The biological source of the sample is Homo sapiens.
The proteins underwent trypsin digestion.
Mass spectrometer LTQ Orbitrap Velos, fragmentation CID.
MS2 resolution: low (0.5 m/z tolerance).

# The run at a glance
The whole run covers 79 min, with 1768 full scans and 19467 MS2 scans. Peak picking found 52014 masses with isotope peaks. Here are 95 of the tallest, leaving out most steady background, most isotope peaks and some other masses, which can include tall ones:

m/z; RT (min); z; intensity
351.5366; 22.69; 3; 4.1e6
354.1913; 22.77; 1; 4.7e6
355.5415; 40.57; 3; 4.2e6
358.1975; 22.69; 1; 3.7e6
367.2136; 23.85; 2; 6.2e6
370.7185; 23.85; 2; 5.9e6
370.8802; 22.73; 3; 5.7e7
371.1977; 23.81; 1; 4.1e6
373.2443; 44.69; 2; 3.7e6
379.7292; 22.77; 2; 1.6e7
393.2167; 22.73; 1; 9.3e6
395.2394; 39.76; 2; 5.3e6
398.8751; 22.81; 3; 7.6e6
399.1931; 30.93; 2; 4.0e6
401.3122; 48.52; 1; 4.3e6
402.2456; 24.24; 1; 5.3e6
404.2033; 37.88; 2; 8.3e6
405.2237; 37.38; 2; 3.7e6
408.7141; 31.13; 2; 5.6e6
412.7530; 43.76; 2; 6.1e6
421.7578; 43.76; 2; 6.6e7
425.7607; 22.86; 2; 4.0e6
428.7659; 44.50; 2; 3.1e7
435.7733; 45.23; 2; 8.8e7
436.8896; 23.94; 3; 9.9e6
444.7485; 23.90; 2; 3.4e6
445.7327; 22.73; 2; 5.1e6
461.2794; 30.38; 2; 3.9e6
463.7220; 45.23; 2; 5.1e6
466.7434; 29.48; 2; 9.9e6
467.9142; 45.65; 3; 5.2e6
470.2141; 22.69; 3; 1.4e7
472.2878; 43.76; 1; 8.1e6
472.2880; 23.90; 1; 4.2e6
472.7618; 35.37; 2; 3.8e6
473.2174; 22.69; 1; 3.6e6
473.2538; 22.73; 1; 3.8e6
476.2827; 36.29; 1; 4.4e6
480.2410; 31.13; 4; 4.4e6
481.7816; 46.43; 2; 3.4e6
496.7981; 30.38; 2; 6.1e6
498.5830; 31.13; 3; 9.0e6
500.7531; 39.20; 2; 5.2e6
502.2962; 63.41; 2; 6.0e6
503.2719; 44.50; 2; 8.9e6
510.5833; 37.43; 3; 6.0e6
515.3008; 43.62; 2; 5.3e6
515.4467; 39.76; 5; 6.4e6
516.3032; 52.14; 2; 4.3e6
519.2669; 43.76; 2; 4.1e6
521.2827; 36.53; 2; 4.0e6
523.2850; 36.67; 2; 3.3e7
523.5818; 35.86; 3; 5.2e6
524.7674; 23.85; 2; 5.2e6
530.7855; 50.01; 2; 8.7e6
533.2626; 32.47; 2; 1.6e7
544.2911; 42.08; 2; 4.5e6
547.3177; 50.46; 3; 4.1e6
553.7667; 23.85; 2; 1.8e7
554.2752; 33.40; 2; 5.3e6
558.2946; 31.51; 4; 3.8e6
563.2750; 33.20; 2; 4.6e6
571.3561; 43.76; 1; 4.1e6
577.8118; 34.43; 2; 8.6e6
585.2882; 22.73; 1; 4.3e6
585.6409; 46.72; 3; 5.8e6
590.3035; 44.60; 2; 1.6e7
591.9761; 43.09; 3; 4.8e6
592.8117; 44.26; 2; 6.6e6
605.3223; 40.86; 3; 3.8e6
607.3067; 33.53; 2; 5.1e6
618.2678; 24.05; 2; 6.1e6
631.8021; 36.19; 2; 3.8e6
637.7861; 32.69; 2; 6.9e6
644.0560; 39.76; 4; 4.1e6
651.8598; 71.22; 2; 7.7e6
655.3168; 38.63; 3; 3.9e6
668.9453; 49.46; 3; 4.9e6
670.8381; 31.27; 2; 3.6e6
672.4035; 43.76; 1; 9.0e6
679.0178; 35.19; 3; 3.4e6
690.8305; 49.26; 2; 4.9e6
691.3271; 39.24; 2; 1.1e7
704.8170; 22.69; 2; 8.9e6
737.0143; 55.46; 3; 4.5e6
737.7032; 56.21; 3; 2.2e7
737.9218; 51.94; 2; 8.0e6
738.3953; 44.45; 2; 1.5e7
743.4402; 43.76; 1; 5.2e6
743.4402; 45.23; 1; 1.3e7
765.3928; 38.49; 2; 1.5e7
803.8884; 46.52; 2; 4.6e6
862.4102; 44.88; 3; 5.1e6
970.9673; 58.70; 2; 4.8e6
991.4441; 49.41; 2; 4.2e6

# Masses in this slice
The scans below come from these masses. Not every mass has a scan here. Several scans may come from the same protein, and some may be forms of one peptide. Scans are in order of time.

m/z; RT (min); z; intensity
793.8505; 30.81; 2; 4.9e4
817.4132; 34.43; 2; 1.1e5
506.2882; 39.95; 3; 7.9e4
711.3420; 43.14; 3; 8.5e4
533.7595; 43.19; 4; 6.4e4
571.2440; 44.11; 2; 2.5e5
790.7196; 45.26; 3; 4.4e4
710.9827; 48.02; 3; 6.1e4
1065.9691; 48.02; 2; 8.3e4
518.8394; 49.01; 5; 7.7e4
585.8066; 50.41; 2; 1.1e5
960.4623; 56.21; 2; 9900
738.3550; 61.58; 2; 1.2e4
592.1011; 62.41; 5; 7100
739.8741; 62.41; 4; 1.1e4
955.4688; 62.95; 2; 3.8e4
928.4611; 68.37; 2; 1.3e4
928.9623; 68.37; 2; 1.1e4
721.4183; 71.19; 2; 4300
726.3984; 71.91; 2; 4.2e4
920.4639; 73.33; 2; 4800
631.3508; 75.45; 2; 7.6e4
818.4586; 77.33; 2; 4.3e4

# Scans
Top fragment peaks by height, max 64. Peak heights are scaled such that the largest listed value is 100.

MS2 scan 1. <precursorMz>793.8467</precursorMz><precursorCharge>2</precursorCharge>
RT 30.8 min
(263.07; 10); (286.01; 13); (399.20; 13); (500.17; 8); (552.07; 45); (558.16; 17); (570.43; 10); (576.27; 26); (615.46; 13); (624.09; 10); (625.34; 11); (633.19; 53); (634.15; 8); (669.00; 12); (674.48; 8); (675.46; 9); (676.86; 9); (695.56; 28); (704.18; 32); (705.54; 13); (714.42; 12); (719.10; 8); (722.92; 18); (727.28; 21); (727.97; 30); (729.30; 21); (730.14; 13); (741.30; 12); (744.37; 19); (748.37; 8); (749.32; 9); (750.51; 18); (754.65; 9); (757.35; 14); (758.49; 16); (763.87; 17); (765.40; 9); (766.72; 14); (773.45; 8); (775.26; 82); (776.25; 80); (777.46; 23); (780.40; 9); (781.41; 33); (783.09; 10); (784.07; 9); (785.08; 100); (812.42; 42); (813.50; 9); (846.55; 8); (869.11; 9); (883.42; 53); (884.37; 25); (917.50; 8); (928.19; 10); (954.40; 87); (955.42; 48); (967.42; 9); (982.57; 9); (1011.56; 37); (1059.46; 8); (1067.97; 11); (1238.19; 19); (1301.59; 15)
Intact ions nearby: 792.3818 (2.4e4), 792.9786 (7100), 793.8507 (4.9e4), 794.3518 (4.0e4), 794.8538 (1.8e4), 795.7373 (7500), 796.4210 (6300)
Peptide call: REPGETAAAAGPEDTD
Match confidence: 99%
Annotated peaks:
mz,ion
286.01,b2
558.16,y5-H2O
576.27,y5
633.19,y6
634.15,y6 13C
704.18,y7
741.30,b7
775.26,y8
785.08,parent-H2O^2
812.42,b8
813.50,b8 13C
883.42,b9
884.37,b9 13C
917.50,y10
954.40,b10
955.42,b10 13C
1011.56,b11
1301.59,y14

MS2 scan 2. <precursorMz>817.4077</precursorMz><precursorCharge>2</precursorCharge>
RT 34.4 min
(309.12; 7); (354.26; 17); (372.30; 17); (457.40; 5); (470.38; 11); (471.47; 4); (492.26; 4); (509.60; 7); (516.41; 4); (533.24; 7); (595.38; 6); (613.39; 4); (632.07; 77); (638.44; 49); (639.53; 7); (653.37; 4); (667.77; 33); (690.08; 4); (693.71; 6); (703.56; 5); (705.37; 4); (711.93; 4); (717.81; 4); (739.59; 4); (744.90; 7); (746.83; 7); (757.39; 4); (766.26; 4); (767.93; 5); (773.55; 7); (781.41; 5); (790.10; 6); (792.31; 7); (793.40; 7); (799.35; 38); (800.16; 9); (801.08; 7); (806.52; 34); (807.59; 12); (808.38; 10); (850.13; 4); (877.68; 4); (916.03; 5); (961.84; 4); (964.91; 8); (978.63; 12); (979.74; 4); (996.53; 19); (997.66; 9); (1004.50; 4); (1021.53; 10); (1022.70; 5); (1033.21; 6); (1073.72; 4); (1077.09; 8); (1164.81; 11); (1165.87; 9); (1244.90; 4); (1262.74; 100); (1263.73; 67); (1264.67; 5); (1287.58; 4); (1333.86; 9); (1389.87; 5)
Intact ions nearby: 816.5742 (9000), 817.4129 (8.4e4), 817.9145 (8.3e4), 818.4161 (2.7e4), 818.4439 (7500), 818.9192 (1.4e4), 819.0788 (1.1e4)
Peptide call: GATAAPGSGSAPAPAPKPE
Match confidence: 99%
Annotated peaks:
mz,ion
354.26,b5-H2O
372.30,b5
470.38,y4
471.47,y4 13C
595.38,b8-H2O
613.39,b8
632.07,y14^2
638.44,y6
639.53,y6 13C
667.77,y15^2
739.59,b10-H2O
757.39,b10
806.52,y8
807.59,y8 13C
877.68,y9
978.63,b13-H2O
979.74,b13-H2O 13C
996.53,b13
997.66,b13 13C
1021.53,y11
1022.70,y11 13C
1164.81,b15
1165.87,b15 13C
1262.74,y14
1263.73,y14 13C
1333.86,y15
1389.87,b17

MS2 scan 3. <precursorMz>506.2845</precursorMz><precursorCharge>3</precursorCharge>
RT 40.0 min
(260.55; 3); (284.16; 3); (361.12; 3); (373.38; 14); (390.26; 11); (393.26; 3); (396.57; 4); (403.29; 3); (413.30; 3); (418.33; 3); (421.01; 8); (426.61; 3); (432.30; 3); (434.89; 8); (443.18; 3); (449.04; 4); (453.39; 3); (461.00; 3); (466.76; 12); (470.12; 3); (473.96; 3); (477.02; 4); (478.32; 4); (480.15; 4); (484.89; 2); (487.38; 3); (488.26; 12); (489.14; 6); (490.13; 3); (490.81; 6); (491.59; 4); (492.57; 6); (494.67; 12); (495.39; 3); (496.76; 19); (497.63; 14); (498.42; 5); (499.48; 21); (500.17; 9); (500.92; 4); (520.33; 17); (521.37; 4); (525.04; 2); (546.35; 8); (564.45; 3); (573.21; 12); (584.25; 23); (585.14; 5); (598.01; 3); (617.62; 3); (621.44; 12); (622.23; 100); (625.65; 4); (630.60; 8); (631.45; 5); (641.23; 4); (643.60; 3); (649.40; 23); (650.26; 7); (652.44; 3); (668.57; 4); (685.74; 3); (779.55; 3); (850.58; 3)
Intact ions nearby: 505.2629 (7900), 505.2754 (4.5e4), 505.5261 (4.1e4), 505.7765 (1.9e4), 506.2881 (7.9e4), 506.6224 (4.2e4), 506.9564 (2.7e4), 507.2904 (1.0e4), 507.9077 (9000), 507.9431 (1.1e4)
Peptide call: KKPVSQSLEFPTR
Match confidence: 98%
Annotated peaks:
mz,ion
373.38,y3
434.89,b8^2
453.39,b4
499.48,b9^2
520.33,y4
521.37,y4 13C
573.21,b10^2
621.44,b11^2
622.23,y11-H2O^2 or y11-NH3^2
649.40,y5
650.26,y5 13C
668.57,b6

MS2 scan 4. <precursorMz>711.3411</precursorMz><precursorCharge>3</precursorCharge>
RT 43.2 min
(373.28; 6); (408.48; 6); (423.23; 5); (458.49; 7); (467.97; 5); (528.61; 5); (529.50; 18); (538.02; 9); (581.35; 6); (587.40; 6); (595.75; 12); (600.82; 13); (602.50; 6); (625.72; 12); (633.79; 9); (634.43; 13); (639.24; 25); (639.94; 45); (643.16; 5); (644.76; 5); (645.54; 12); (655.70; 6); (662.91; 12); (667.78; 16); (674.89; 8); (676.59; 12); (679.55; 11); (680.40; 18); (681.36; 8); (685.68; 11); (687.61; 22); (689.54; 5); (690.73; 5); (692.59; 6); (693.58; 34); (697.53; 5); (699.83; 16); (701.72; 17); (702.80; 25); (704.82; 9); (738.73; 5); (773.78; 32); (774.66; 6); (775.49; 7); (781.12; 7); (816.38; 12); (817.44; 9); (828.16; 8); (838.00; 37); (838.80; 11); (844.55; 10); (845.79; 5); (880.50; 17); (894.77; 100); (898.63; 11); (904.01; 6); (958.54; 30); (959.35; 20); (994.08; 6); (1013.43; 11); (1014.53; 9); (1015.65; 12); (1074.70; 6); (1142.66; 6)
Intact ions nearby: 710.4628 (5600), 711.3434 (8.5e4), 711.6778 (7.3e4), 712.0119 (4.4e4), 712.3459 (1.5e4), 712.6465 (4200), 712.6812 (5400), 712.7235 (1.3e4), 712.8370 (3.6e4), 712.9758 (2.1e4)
Peptide call: SEKLEWAVDEEDTARPEK
Match confidence: 99%
Annotated peaks:
mz,ion
373.28,y3
458.49,b4
529.50,y4
538.02,y9^2
595.75,y10^2
600.82,y5
701.72,y6
773.78,y13^2 or b6
838.00,y14^2
844.55,b7
894.77,y15^2
958.54,y16^2
1074.70,y9

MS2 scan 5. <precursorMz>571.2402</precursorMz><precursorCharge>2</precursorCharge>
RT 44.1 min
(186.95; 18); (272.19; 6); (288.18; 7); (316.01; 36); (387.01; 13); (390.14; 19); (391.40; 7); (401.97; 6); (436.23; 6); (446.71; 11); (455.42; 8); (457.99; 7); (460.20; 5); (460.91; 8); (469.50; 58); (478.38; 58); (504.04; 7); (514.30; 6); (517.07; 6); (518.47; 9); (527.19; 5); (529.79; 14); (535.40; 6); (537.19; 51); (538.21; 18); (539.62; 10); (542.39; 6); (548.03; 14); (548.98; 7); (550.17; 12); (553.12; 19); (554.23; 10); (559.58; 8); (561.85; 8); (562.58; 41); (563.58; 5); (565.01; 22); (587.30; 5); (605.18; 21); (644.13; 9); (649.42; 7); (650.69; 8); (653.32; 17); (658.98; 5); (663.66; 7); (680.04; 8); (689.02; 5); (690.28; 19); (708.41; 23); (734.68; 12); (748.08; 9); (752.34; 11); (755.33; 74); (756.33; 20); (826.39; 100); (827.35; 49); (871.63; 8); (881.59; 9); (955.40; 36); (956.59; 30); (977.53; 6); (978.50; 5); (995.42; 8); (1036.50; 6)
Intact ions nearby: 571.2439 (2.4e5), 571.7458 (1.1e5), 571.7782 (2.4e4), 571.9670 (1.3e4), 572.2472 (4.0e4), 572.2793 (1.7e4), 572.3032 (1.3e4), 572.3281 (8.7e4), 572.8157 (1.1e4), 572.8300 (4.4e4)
Peptide call: none found

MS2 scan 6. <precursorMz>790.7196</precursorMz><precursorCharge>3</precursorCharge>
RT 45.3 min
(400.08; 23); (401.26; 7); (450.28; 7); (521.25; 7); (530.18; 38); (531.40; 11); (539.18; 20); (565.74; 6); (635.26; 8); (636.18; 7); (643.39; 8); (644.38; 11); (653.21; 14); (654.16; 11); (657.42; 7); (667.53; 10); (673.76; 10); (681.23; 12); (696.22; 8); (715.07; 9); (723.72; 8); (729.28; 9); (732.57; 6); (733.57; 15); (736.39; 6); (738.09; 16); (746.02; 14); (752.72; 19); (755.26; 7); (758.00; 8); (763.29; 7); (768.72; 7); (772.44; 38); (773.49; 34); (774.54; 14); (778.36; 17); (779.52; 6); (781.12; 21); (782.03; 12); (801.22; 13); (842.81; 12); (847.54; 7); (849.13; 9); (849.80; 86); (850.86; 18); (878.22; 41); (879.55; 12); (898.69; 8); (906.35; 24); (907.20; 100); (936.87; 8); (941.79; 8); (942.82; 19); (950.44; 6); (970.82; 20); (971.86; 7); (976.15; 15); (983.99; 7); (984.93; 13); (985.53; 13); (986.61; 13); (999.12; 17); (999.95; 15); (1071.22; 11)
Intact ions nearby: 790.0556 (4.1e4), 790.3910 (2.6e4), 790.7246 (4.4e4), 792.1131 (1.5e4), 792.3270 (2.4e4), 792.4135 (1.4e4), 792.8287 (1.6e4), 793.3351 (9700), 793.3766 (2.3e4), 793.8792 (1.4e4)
Peptide call: GLGGSGGAGGPPGTPYELAKEDPQR with an M+2 precursor
Match confidence: 90%
Close rivals: GLGGSGGAGGPPGTPYELAKEDPQ(+0.98)R with an M+1 precursor (5%)
The 1 Da shift has two readings: isotope or deamidation.
Annotated peaks for the leading candidate:
mz,ion
400.08,y3
539.18,b8-H2O
644.38,y5
653.21,b10-H2O
723.72,y12^2
733.57,y23^3
752.72,y13^2
763.29,b18^2
772.44,y6
801.22,y14^2
849.80,y15^2
878.22,y16^2
906.35,y17^2
970.82,y19^2
976.15,b22-H2O^2
984.93,b22^2
999.12,y20^2
1071.22,y22^2

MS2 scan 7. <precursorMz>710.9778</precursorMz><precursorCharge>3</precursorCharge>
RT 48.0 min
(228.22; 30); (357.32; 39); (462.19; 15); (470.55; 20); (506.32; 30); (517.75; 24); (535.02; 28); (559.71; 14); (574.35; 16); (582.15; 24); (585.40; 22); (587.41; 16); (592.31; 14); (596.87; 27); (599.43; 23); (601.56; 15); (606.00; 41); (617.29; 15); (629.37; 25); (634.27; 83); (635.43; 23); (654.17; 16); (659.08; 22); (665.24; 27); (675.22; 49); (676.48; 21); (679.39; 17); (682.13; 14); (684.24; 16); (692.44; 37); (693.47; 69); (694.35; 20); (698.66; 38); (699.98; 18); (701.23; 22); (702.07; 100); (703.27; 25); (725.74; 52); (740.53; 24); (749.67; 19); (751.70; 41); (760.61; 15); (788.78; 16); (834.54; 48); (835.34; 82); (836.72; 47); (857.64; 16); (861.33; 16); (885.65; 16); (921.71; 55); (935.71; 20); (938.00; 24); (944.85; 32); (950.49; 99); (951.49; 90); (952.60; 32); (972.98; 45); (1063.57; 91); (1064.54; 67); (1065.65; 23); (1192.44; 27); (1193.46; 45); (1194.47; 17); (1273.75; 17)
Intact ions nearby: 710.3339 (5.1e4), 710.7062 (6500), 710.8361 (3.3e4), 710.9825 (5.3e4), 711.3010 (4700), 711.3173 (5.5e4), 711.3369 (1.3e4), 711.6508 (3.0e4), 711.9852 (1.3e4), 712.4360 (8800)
Peptide call: SVASNQSEMEFSSLQDM(+15.99)PK
Match confidence: 99%
Annotated peaks:
mz,ion
506.32,y4
535.02,y9^2
587.41,b6
596.87,b11-H2O^2
599.43,y10^2
606.00,b11^2
634.27,y5
635.43,y5 13C
665.24,y11^2
740.53,b14-H2O^2
749.67,b14^2
834.54,y7
921.71,y8
935.71,b17-H2O^2
944.85,b17^2
972.98,y17^2
1063.57,b10
1064.54,b10 13C

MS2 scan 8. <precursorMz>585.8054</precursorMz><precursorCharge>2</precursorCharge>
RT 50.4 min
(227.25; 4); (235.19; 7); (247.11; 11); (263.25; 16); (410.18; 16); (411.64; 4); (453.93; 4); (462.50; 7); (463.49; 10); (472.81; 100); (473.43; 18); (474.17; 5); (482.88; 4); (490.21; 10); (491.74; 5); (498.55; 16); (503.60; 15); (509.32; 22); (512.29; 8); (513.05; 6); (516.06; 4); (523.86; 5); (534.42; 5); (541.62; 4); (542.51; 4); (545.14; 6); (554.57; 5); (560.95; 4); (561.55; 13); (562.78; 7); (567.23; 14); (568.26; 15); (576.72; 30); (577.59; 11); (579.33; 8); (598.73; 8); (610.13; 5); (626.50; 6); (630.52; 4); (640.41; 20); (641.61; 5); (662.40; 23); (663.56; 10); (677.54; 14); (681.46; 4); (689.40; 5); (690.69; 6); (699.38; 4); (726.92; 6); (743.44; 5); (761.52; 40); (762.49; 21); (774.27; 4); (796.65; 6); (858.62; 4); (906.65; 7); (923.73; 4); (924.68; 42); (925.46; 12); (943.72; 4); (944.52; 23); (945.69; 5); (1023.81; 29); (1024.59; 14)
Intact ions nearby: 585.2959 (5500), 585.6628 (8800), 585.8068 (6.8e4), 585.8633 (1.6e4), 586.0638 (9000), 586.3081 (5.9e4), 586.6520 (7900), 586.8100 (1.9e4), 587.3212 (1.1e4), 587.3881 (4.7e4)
Peptide call: VKDFATVYVE
Match confidence: 99%
Annotated peaks:
mz,ion
247.11,y2
410.18,y3
473.43,b4-NH3
490.21,b4
509.32,y4
561.55,b5
576.72,parent-H2O^2
662.40,b6
663.56,b6 13C
681.46,y6
743.44,b7-H2O
761.52,b7
762.49,b7 13C
906.65,b8-H2O
924.68,b8
1023.81,b9

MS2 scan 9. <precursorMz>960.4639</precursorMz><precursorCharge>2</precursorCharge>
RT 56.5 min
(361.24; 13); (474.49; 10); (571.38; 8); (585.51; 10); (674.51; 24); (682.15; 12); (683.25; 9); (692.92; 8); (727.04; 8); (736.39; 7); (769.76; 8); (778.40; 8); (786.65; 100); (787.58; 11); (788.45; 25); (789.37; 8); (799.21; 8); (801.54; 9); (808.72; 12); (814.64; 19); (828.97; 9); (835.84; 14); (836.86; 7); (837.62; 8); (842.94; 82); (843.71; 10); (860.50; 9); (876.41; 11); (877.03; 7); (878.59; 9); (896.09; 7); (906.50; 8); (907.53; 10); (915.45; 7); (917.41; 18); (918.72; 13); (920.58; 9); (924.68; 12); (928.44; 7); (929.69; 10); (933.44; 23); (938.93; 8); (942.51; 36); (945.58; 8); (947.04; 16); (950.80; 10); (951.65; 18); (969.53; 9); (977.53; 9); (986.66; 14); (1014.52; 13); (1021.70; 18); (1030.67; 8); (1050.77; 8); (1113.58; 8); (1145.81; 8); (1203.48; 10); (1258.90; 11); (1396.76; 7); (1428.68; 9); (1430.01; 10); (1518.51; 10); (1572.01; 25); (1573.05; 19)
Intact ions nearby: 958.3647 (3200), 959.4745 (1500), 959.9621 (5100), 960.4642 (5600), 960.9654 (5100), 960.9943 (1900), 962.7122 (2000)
Peptide call: SM(+15.99)LPSENNIENSLLADR with an M+1 precursor
Match confidence: 98%
Annotated peaks:
mz,ion
361.24,y3
474.49,y4
674.51,y6
786.65,y14^2
788.45,y7
789.37,y7 13C
842.94,y15^2
917.41,y8
1030.67,y9
1113.58,b10-H2O
1258.90,y11
1428.68,b13-NH3
1572.01,y14
1573.05,y14 13C

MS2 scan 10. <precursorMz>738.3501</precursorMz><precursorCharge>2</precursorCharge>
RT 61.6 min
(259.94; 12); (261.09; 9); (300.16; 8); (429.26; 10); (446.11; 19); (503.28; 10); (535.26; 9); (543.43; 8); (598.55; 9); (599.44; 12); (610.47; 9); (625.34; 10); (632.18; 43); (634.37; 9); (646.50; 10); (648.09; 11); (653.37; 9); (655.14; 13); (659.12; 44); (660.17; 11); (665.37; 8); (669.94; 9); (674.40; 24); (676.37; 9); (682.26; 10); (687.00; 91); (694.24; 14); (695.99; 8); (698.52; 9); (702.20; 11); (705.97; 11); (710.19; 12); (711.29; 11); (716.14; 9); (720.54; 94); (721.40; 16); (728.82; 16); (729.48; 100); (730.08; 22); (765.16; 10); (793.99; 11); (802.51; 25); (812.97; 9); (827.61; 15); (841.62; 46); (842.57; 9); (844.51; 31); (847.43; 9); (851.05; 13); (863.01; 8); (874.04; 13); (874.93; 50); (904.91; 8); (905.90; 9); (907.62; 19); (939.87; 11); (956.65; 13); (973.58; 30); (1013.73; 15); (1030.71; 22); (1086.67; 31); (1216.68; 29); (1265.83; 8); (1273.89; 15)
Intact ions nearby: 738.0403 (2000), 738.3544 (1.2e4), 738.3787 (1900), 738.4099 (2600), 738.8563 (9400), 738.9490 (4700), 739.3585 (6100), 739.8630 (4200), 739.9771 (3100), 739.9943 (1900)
Peptide call: FLELGNGLGEGEGPS
Match confidence: 99%
Annotated peaks:
mz,ion
446.11,y5
503.28,b4
543.43,b5-NH3
632.18,y7
646.50,a6
674.40,b6
729.48,parent-H2O^2
802.51,y9
827.61,b8-NH3
844.51,b8
973.58,y11
1030.71,b10
1086.67,y12
1216.68,b12
1273.89,b13

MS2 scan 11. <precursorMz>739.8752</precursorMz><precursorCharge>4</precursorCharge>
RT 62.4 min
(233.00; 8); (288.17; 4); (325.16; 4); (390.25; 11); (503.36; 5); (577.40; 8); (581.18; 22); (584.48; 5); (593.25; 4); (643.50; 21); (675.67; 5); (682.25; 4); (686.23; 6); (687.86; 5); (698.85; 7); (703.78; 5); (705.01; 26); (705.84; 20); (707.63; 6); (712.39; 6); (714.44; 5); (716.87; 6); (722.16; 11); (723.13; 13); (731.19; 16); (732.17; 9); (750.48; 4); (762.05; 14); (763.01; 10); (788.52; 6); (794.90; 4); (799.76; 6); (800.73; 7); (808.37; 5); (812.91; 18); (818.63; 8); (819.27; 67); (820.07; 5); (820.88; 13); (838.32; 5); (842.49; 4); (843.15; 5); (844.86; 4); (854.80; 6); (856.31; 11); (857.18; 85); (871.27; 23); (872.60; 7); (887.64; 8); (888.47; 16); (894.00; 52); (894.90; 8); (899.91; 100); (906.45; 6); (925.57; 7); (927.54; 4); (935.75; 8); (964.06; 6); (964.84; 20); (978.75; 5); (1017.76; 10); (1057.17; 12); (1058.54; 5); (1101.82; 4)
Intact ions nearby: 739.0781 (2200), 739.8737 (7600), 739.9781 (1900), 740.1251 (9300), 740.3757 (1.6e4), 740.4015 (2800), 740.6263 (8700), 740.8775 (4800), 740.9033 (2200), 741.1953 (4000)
Peptide call: FLELGNGLGEGEGPSSHPLGFHFPVHPK
Match confidence: 90%
Annotated peaks:
mz,ion
390.25,b3
503.36,b4
577.40,y5
581.18,y16^3
714.44,b7-NH3
731.19,b7
732.17,b7 13C
762.05,y22^3
842.49,y15^2
871.27,y16^2
899.91,y26^3
935.75,y17^2
964.06,y18^2
1057.17,y20^2

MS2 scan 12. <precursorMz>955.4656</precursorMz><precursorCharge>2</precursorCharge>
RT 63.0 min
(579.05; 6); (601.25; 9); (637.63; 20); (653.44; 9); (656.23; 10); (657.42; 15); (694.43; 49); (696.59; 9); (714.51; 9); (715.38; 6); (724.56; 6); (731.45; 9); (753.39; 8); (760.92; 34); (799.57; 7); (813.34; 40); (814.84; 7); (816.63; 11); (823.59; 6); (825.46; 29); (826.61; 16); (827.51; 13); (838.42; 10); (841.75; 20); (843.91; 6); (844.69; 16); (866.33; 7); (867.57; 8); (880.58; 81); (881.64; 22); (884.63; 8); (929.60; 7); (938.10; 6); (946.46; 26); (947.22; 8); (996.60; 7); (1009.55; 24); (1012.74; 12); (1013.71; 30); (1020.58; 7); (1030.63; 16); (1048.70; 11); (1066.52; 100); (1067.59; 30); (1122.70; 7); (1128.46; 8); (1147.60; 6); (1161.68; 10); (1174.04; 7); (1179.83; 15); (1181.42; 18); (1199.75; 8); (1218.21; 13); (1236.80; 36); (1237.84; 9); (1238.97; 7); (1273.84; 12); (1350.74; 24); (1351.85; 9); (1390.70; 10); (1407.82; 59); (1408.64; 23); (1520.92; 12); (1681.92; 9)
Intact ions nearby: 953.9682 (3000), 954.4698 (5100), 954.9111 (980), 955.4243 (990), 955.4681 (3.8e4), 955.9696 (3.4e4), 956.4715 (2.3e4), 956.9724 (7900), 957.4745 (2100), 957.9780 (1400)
Against scan 10, the neutral mass is about 434.23 Da heavier. Shared peaks include scan 10's b8, b10 and b13. Shifted by that mass: that scan's y5 to 880.58 (y9 here), y7 to 1066.52 (y11 here), y9 to 1236.80 (y13 here), y11 to 1407.82 (y15 here), y12 to 1520.92 (y16 here).
Peptide call: FLELGNGLGEGEGPSSHPL
Match confidence: 99%
Annotated peaks:
mz,ion
637.63,y6
657.42,b6-NH3
694.43,y7
714.51,b7-NH3
731.45,b7
760.92,y16^2
816.63,a8
823.59,y8
825.46,y17^2
841.75,b17^2
844.69,b8
880.58,y9
881.64,y9 13C
884.63,b9-NH3
946.46,parent-H2O^2
1009.55,y10
1012.74,b10-H2O
1013.71,b10-NH3
1030.63,b10
1048.70,y11-H2O
1066.52,y11
1067.59,y11 13C
1161.68,y12-H2O
1179.83,y12
1199.75,b12-NH3
1236.80,y13
1237.84,y13 13C
1273.84,b13
1350.74,y14
1351.85,y14 13C
1390.70,y15-NH3
1407.82,y15
1408.64,y15 13C
1520.92,y16
1681.92,b17

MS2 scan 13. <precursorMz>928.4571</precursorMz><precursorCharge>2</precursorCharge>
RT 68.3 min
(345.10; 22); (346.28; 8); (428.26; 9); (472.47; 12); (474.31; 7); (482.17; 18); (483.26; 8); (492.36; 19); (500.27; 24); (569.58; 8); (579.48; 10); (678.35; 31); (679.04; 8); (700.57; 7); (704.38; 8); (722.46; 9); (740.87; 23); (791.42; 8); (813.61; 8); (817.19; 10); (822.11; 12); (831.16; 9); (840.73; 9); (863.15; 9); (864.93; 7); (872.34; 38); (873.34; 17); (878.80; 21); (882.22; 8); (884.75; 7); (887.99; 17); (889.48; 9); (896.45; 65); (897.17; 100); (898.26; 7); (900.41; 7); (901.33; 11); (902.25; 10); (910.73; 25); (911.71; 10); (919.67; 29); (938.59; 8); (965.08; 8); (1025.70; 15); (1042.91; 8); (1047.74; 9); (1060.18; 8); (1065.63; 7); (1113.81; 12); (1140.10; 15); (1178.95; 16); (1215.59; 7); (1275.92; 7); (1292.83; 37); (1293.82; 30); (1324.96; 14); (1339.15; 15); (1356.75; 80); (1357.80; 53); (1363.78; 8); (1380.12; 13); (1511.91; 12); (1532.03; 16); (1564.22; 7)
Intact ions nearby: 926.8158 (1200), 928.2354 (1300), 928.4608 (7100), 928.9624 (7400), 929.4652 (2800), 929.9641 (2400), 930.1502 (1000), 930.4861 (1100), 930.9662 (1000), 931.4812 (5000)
Peptide call: LPDSSPFSSFISVM(+15.99)PTK
Match confidence: 99%
Annotated peaks:
mz,ion
345.10,y3
474.31,y4-H2O
482.17,b5-H2O
492.36,y4
500.27,b5
579.48,b6-H2O
678.35,y6
679.04,y12^2
722.46,y13^2
791.42,y7
813.61,b8-H2O
863.15,y16-H2O^2
872.34,y16^2
900.41,b9-H2O
919.67,parent-H2O^2
938.59,y8
1025.70,y9
1065.63,b10
1356.75,y12
1357.80,y12 13C
1511.91,b14

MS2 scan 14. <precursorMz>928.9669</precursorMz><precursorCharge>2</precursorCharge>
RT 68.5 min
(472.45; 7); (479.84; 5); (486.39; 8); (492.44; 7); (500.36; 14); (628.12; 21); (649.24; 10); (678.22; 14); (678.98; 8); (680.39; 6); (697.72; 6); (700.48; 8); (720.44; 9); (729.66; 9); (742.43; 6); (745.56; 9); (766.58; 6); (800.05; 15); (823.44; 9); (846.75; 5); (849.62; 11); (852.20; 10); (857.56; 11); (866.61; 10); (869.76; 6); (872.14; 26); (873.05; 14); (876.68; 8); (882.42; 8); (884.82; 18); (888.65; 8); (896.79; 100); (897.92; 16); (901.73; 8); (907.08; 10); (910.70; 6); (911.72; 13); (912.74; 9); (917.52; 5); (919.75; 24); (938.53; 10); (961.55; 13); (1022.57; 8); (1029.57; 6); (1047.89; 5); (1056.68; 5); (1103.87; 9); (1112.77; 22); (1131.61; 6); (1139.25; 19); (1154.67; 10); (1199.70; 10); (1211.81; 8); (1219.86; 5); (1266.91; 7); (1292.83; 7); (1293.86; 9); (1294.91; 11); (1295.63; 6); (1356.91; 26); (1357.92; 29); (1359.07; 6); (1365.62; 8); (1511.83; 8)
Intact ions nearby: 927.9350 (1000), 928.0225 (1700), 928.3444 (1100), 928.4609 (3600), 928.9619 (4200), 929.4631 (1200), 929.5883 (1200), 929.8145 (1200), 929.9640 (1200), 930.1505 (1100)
Peptide call: LPDSSPFSSFISVM(+15.99)PTK with an M+1 precursor
Match confidence: 90%
Annotated peaks:
mz,ion
472.45,a5
492.44,y4
500.36,b5
678.22,y6
823.44,y15^2
872.14,y16^2
919.75,parent-H2O^2
938.53,y8
1112.77,y10
1356.91,y12
1511.83,b14

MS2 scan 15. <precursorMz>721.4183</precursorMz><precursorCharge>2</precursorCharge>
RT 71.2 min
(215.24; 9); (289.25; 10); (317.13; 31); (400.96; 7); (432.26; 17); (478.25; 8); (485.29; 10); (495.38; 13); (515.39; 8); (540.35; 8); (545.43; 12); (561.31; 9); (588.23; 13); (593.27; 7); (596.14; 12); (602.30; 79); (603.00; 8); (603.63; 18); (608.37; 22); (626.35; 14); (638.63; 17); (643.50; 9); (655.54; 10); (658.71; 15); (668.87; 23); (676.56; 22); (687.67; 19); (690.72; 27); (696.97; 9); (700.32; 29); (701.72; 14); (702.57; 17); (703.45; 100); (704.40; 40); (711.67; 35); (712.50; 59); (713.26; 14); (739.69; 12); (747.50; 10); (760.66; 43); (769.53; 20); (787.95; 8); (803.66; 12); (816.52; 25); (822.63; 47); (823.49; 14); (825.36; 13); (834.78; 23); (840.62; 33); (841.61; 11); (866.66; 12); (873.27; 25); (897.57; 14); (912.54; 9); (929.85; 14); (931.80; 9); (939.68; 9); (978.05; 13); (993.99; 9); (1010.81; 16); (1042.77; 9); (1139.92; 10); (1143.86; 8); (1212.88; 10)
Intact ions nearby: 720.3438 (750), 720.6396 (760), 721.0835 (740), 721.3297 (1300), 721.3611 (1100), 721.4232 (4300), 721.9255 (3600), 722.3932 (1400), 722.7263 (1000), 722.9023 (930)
Peptide call: GGTAILLLTGLEQR
Match confidence: 99%
Annotated peaks:
mz,ion
432.26,y3
485.29,a6
495.38,b6-H2O
545.43,y4
602.30,y5
608.37,b7-H2O
626.35,b7
703.45,y6
704.40,y6 13C
712.50,parent-H2O^2
816.52,y7
822.63,b9-H2O
823.49,b9-H2O 13C
840.62,b9
841.61,b9 13C
897.57,b10
912.54,y8-NH3
1010.81,b11
1042.77,y9

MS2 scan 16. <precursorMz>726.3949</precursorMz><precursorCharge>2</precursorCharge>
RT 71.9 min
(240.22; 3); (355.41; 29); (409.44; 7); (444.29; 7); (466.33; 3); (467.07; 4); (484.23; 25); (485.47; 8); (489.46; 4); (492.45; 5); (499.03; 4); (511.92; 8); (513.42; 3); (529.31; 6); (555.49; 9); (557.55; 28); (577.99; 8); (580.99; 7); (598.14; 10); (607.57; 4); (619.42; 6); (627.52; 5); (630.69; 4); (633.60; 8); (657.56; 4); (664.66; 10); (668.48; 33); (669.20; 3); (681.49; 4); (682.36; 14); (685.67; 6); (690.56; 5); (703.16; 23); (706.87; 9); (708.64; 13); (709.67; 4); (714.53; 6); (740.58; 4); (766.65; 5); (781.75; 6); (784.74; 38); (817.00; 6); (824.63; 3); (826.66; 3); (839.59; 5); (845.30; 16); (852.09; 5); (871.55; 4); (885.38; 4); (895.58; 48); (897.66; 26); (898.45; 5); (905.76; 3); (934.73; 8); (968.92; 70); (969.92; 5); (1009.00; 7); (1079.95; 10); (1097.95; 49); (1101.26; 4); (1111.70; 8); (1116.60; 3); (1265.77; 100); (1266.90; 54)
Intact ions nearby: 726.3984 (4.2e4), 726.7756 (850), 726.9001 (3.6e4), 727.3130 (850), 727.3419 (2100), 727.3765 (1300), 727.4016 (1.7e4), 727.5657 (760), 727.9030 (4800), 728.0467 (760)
Peptide call: AFGPAIGGLLAEPAPA
Match confidence: 99%
Annotated peaks:
mz,ion
355.41,y4 or b4-H2O
444.29,b5
466.33,y5-H2O
484.23,y5
555.49,y6
557.55,b6
668.48,y7
766.65,b9-H2O
781.75,y8
784.74,b9
895.58,y10
897.66,b10
968.92,b11
969.92,b11 13C
1079.95,y12
1097.95,b12
1265.77,b14
1266.90,b14 13C

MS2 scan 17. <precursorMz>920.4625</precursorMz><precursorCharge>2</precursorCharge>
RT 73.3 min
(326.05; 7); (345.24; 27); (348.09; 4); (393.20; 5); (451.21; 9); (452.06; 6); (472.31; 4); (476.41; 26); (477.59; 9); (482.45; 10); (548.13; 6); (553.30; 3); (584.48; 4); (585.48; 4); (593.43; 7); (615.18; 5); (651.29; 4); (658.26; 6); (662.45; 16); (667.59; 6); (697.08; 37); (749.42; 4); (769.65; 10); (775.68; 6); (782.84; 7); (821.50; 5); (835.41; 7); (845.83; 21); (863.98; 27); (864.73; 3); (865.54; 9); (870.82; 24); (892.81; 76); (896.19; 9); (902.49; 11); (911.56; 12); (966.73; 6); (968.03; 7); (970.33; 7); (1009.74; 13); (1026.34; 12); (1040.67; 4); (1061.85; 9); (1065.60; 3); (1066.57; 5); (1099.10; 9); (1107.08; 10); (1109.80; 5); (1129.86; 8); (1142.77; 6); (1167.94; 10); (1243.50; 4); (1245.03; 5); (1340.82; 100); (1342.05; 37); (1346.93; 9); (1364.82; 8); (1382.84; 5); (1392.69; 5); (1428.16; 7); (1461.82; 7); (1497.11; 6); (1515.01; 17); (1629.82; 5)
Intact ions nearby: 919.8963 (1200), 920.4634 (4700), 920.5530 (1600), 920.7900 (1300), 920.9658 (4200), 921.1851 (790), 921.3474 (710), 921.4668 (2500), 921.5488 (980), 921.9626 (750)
Compared with scan 13, the neutral mass is about 15.99 Da lighter. Shared peaks include scan 13's b10 and y3. Moved by the same mass: that scan's y4 to 476.41, y6 to 662.45, y7 to 775.68, y9 to 1009.74, y12 to 1340.82.
Peptide call: LPDSSPFSSFISVMPTK
Match confidence: 99%
Annotated peaks:
mz,ion
345.24,y3
472.31,a5
476.41,y4
477.59,y4 13C
482.45,b5-H2O
662.45,y6
775.68,y7
863.98,y16^2
911.56,parent-H2O^2
1009.74,y9
1065.60,b10
1340.82,y12
1346.93,b13-H2O
1364.82,b13
1515.01,y14
1629.82,y15

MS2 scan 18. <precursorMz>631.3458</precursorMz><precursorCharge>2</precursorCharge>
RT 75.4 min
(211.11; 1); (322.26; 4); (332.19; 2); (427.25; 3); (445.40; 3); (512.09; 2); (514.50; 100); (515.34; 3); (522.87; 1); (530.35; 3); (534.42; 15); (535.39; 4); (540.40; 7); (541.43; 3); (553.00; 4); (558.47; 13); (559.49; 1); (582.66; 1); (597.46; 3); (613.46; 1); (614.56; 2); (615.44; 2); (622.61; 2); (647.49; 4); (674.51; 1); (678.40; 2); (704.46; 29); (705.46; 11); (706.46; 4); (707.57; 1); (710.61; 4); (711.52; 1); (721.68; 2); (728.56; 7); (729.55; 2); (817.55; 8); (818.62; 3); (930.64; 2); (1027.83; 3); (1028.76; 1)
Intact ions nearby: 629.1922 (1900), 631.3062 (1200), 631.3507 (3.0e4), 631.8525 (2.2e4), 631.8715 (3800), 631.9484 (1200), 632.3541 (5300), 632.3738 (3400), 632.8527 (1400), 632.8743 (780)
Peptide call: SFPILGLPDFR
Match confidence: 99%
Annotated peaks:
mz,ion
322.26,y2
427.25,b4-H2O
445.40,b4
514.50,y9^2
530.35,a5
534.42,y4
535.39,y4 13C
540.40,b5-H2O
558.47,b5
559.49,b5 13C
597.46,b6-H2O
615.44,b6
622.61,parent-H2O^2
647.49,y5
704.46,y6
705.46,y6 13C
710.61,b7-H2O
711.52,b7-H2O 13C
728.56,b7
729.55,b7 13C
817.55,y7
818.62,y7 13C
1027.83,y9
1028.76,y9 13C

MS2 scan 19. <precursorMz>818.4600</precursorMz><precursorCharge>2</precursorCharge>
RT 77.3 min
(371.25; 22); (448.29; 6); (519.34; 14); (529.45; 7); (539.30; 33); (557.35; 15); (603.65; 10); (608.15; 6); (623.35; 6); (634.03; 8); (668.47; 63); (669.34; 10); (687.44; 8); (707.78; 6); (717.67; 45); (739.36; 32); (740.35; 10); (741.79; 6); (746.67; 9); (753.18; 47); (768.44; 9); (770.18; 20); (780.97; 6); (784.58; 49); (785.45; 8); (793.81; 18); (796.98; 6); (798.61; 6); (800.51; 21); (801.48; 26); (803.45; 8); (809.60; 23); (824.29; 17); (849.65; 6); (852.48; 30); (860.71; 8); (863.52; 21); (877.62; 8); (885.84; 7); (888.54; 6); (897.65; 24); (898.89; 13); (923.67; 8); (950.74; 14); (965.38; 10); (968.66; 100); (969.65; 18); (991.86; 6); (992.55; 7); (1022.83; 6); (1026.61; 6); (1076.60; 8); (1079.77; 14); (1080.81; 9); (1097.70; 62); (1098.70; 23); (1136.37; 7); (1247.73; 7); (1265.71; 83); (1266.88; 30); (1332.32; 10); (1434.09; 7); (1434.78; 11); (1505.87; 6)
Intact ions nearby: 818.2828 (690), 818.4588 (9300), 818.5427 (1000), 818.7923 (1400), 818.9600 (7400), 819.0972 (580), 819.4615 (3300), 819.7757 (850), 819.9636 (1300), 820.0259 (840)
Against scan 16, this peptide measures about 184.13 Da heavier. Recurring here: scan 16's b6, b9, b10, b11, b12 and b14. Moved by the same mass: that scan's y5 to 668.47 (y7 here), y6 to 739.36 (y8 here), y7 to 852.48 (y9 here), y10 to 1079.77 (y12 here).
Peptide call: AFGPAIGGLLAEPAPAAL
Match confidence: 99%
Annotated peaks:
mz,ion
371.25,y4
529.45,a6
539.30,y6
557.35,b6
668.47,y7
669.34,y7 13C
739.36,y8
740.35,y8 13C
784.58,b9
785.45,b9 13C
809.60,parent-H2O^2
852.48,y9
897.65,b10
965.38,y10
968.66,b11
969.65,b11 13C
1022.83,y11
1079.77,y12
1080.81,y12 13C
1097.70,b12
1098.70,b12 13C
1247.73,b14-H2O
1265.71,b14
1266.88,b14 13C

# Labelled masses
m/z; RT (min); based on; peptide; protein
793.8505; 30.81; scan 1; REPGETAAAAGPEDTD; ZNF316
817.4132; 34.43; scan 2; GATAAPGSGSAPAPAPKPE; ZNF316
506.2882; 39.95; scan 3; KKPVSQSLEFPTR; ZNF292
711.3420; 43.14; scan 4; SEKLEWAVDEEDTARPEK; PSD4
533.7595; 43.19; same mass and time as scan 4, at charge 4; SEKLEWAVDEEDTARPEK; PSD4
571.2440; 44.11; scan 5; no label; -
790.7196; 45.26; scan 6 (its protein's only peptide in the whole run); GLGGSGGAGGPPGTPYELAKEDPQR with an M+2 precursor; PRR12 (rests on one peptide)
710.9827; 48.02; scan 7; SVASNQSEMEFSSLQDM(+15.99)PK; CCAR2
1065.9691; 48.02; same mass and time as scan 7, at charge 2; SVASNQSEMEFSSLQDM(+15.99)PK; CCAR2
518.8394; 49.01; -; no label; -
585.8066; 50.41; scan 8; VKDFATVYVE; APOA1 of Bos taurus, a contaminant
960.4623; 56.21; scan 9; SM(+15.99)LPSENNIENSLLADR with an M+1 precursor; ZNF292
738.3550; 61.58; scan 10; FLELGNGLGEGEGPS; ZNF316
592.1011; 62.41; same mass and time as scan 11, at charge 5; FLELGNGLGEGEGPSSHPLGFHFPVHPK; ZNF316
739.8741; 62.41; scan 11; FLELGNGLGEGEGPSSHPLGFHFPVHPK; ZNF316
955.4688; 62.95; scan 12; FLELGNGLGEGEGPSSHPL; ZNF316
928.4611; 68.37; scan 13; LPDSSPFSSFISVM(+15.99)PTK; ZNF292
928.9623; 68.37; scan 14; LPDSSPFSSFISVM(+15.99)PTK with an M+1 precursor; ZNF292
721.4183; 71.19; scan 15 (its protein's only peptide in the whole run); GGTAILLLTGLEQR; CAMTA2 (rests on one peptide)
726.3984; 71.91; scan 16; AFGPAIGGLLAEPAPA; ZNF316
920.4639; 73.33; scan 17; LPDSSPFSSFISVMPTK; ZNF292
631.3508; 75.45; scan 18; SFPILGLPDFR; ZNF316
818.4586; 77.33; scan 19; AFGPAIGGLLAEPAPAAL; ZNF316

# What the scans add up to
- Scans 1, 2, 10, 11, 12, 16, 18 and 19: 8 peptides of Zinc finger protein 316 (ZNF316, A6NFI3). These scans cover residues 519-534, 578-605, 612-622, 667-684 and 939-957 of its 1004 residues.
- Scans 3, 9, 13, 14 and 17: 3 peptides of Zinc finger protein 292 (ZNF292, O60281). These scans cover residues 870-886, 1806-1822 and 2095-2107 of its 2723 residues.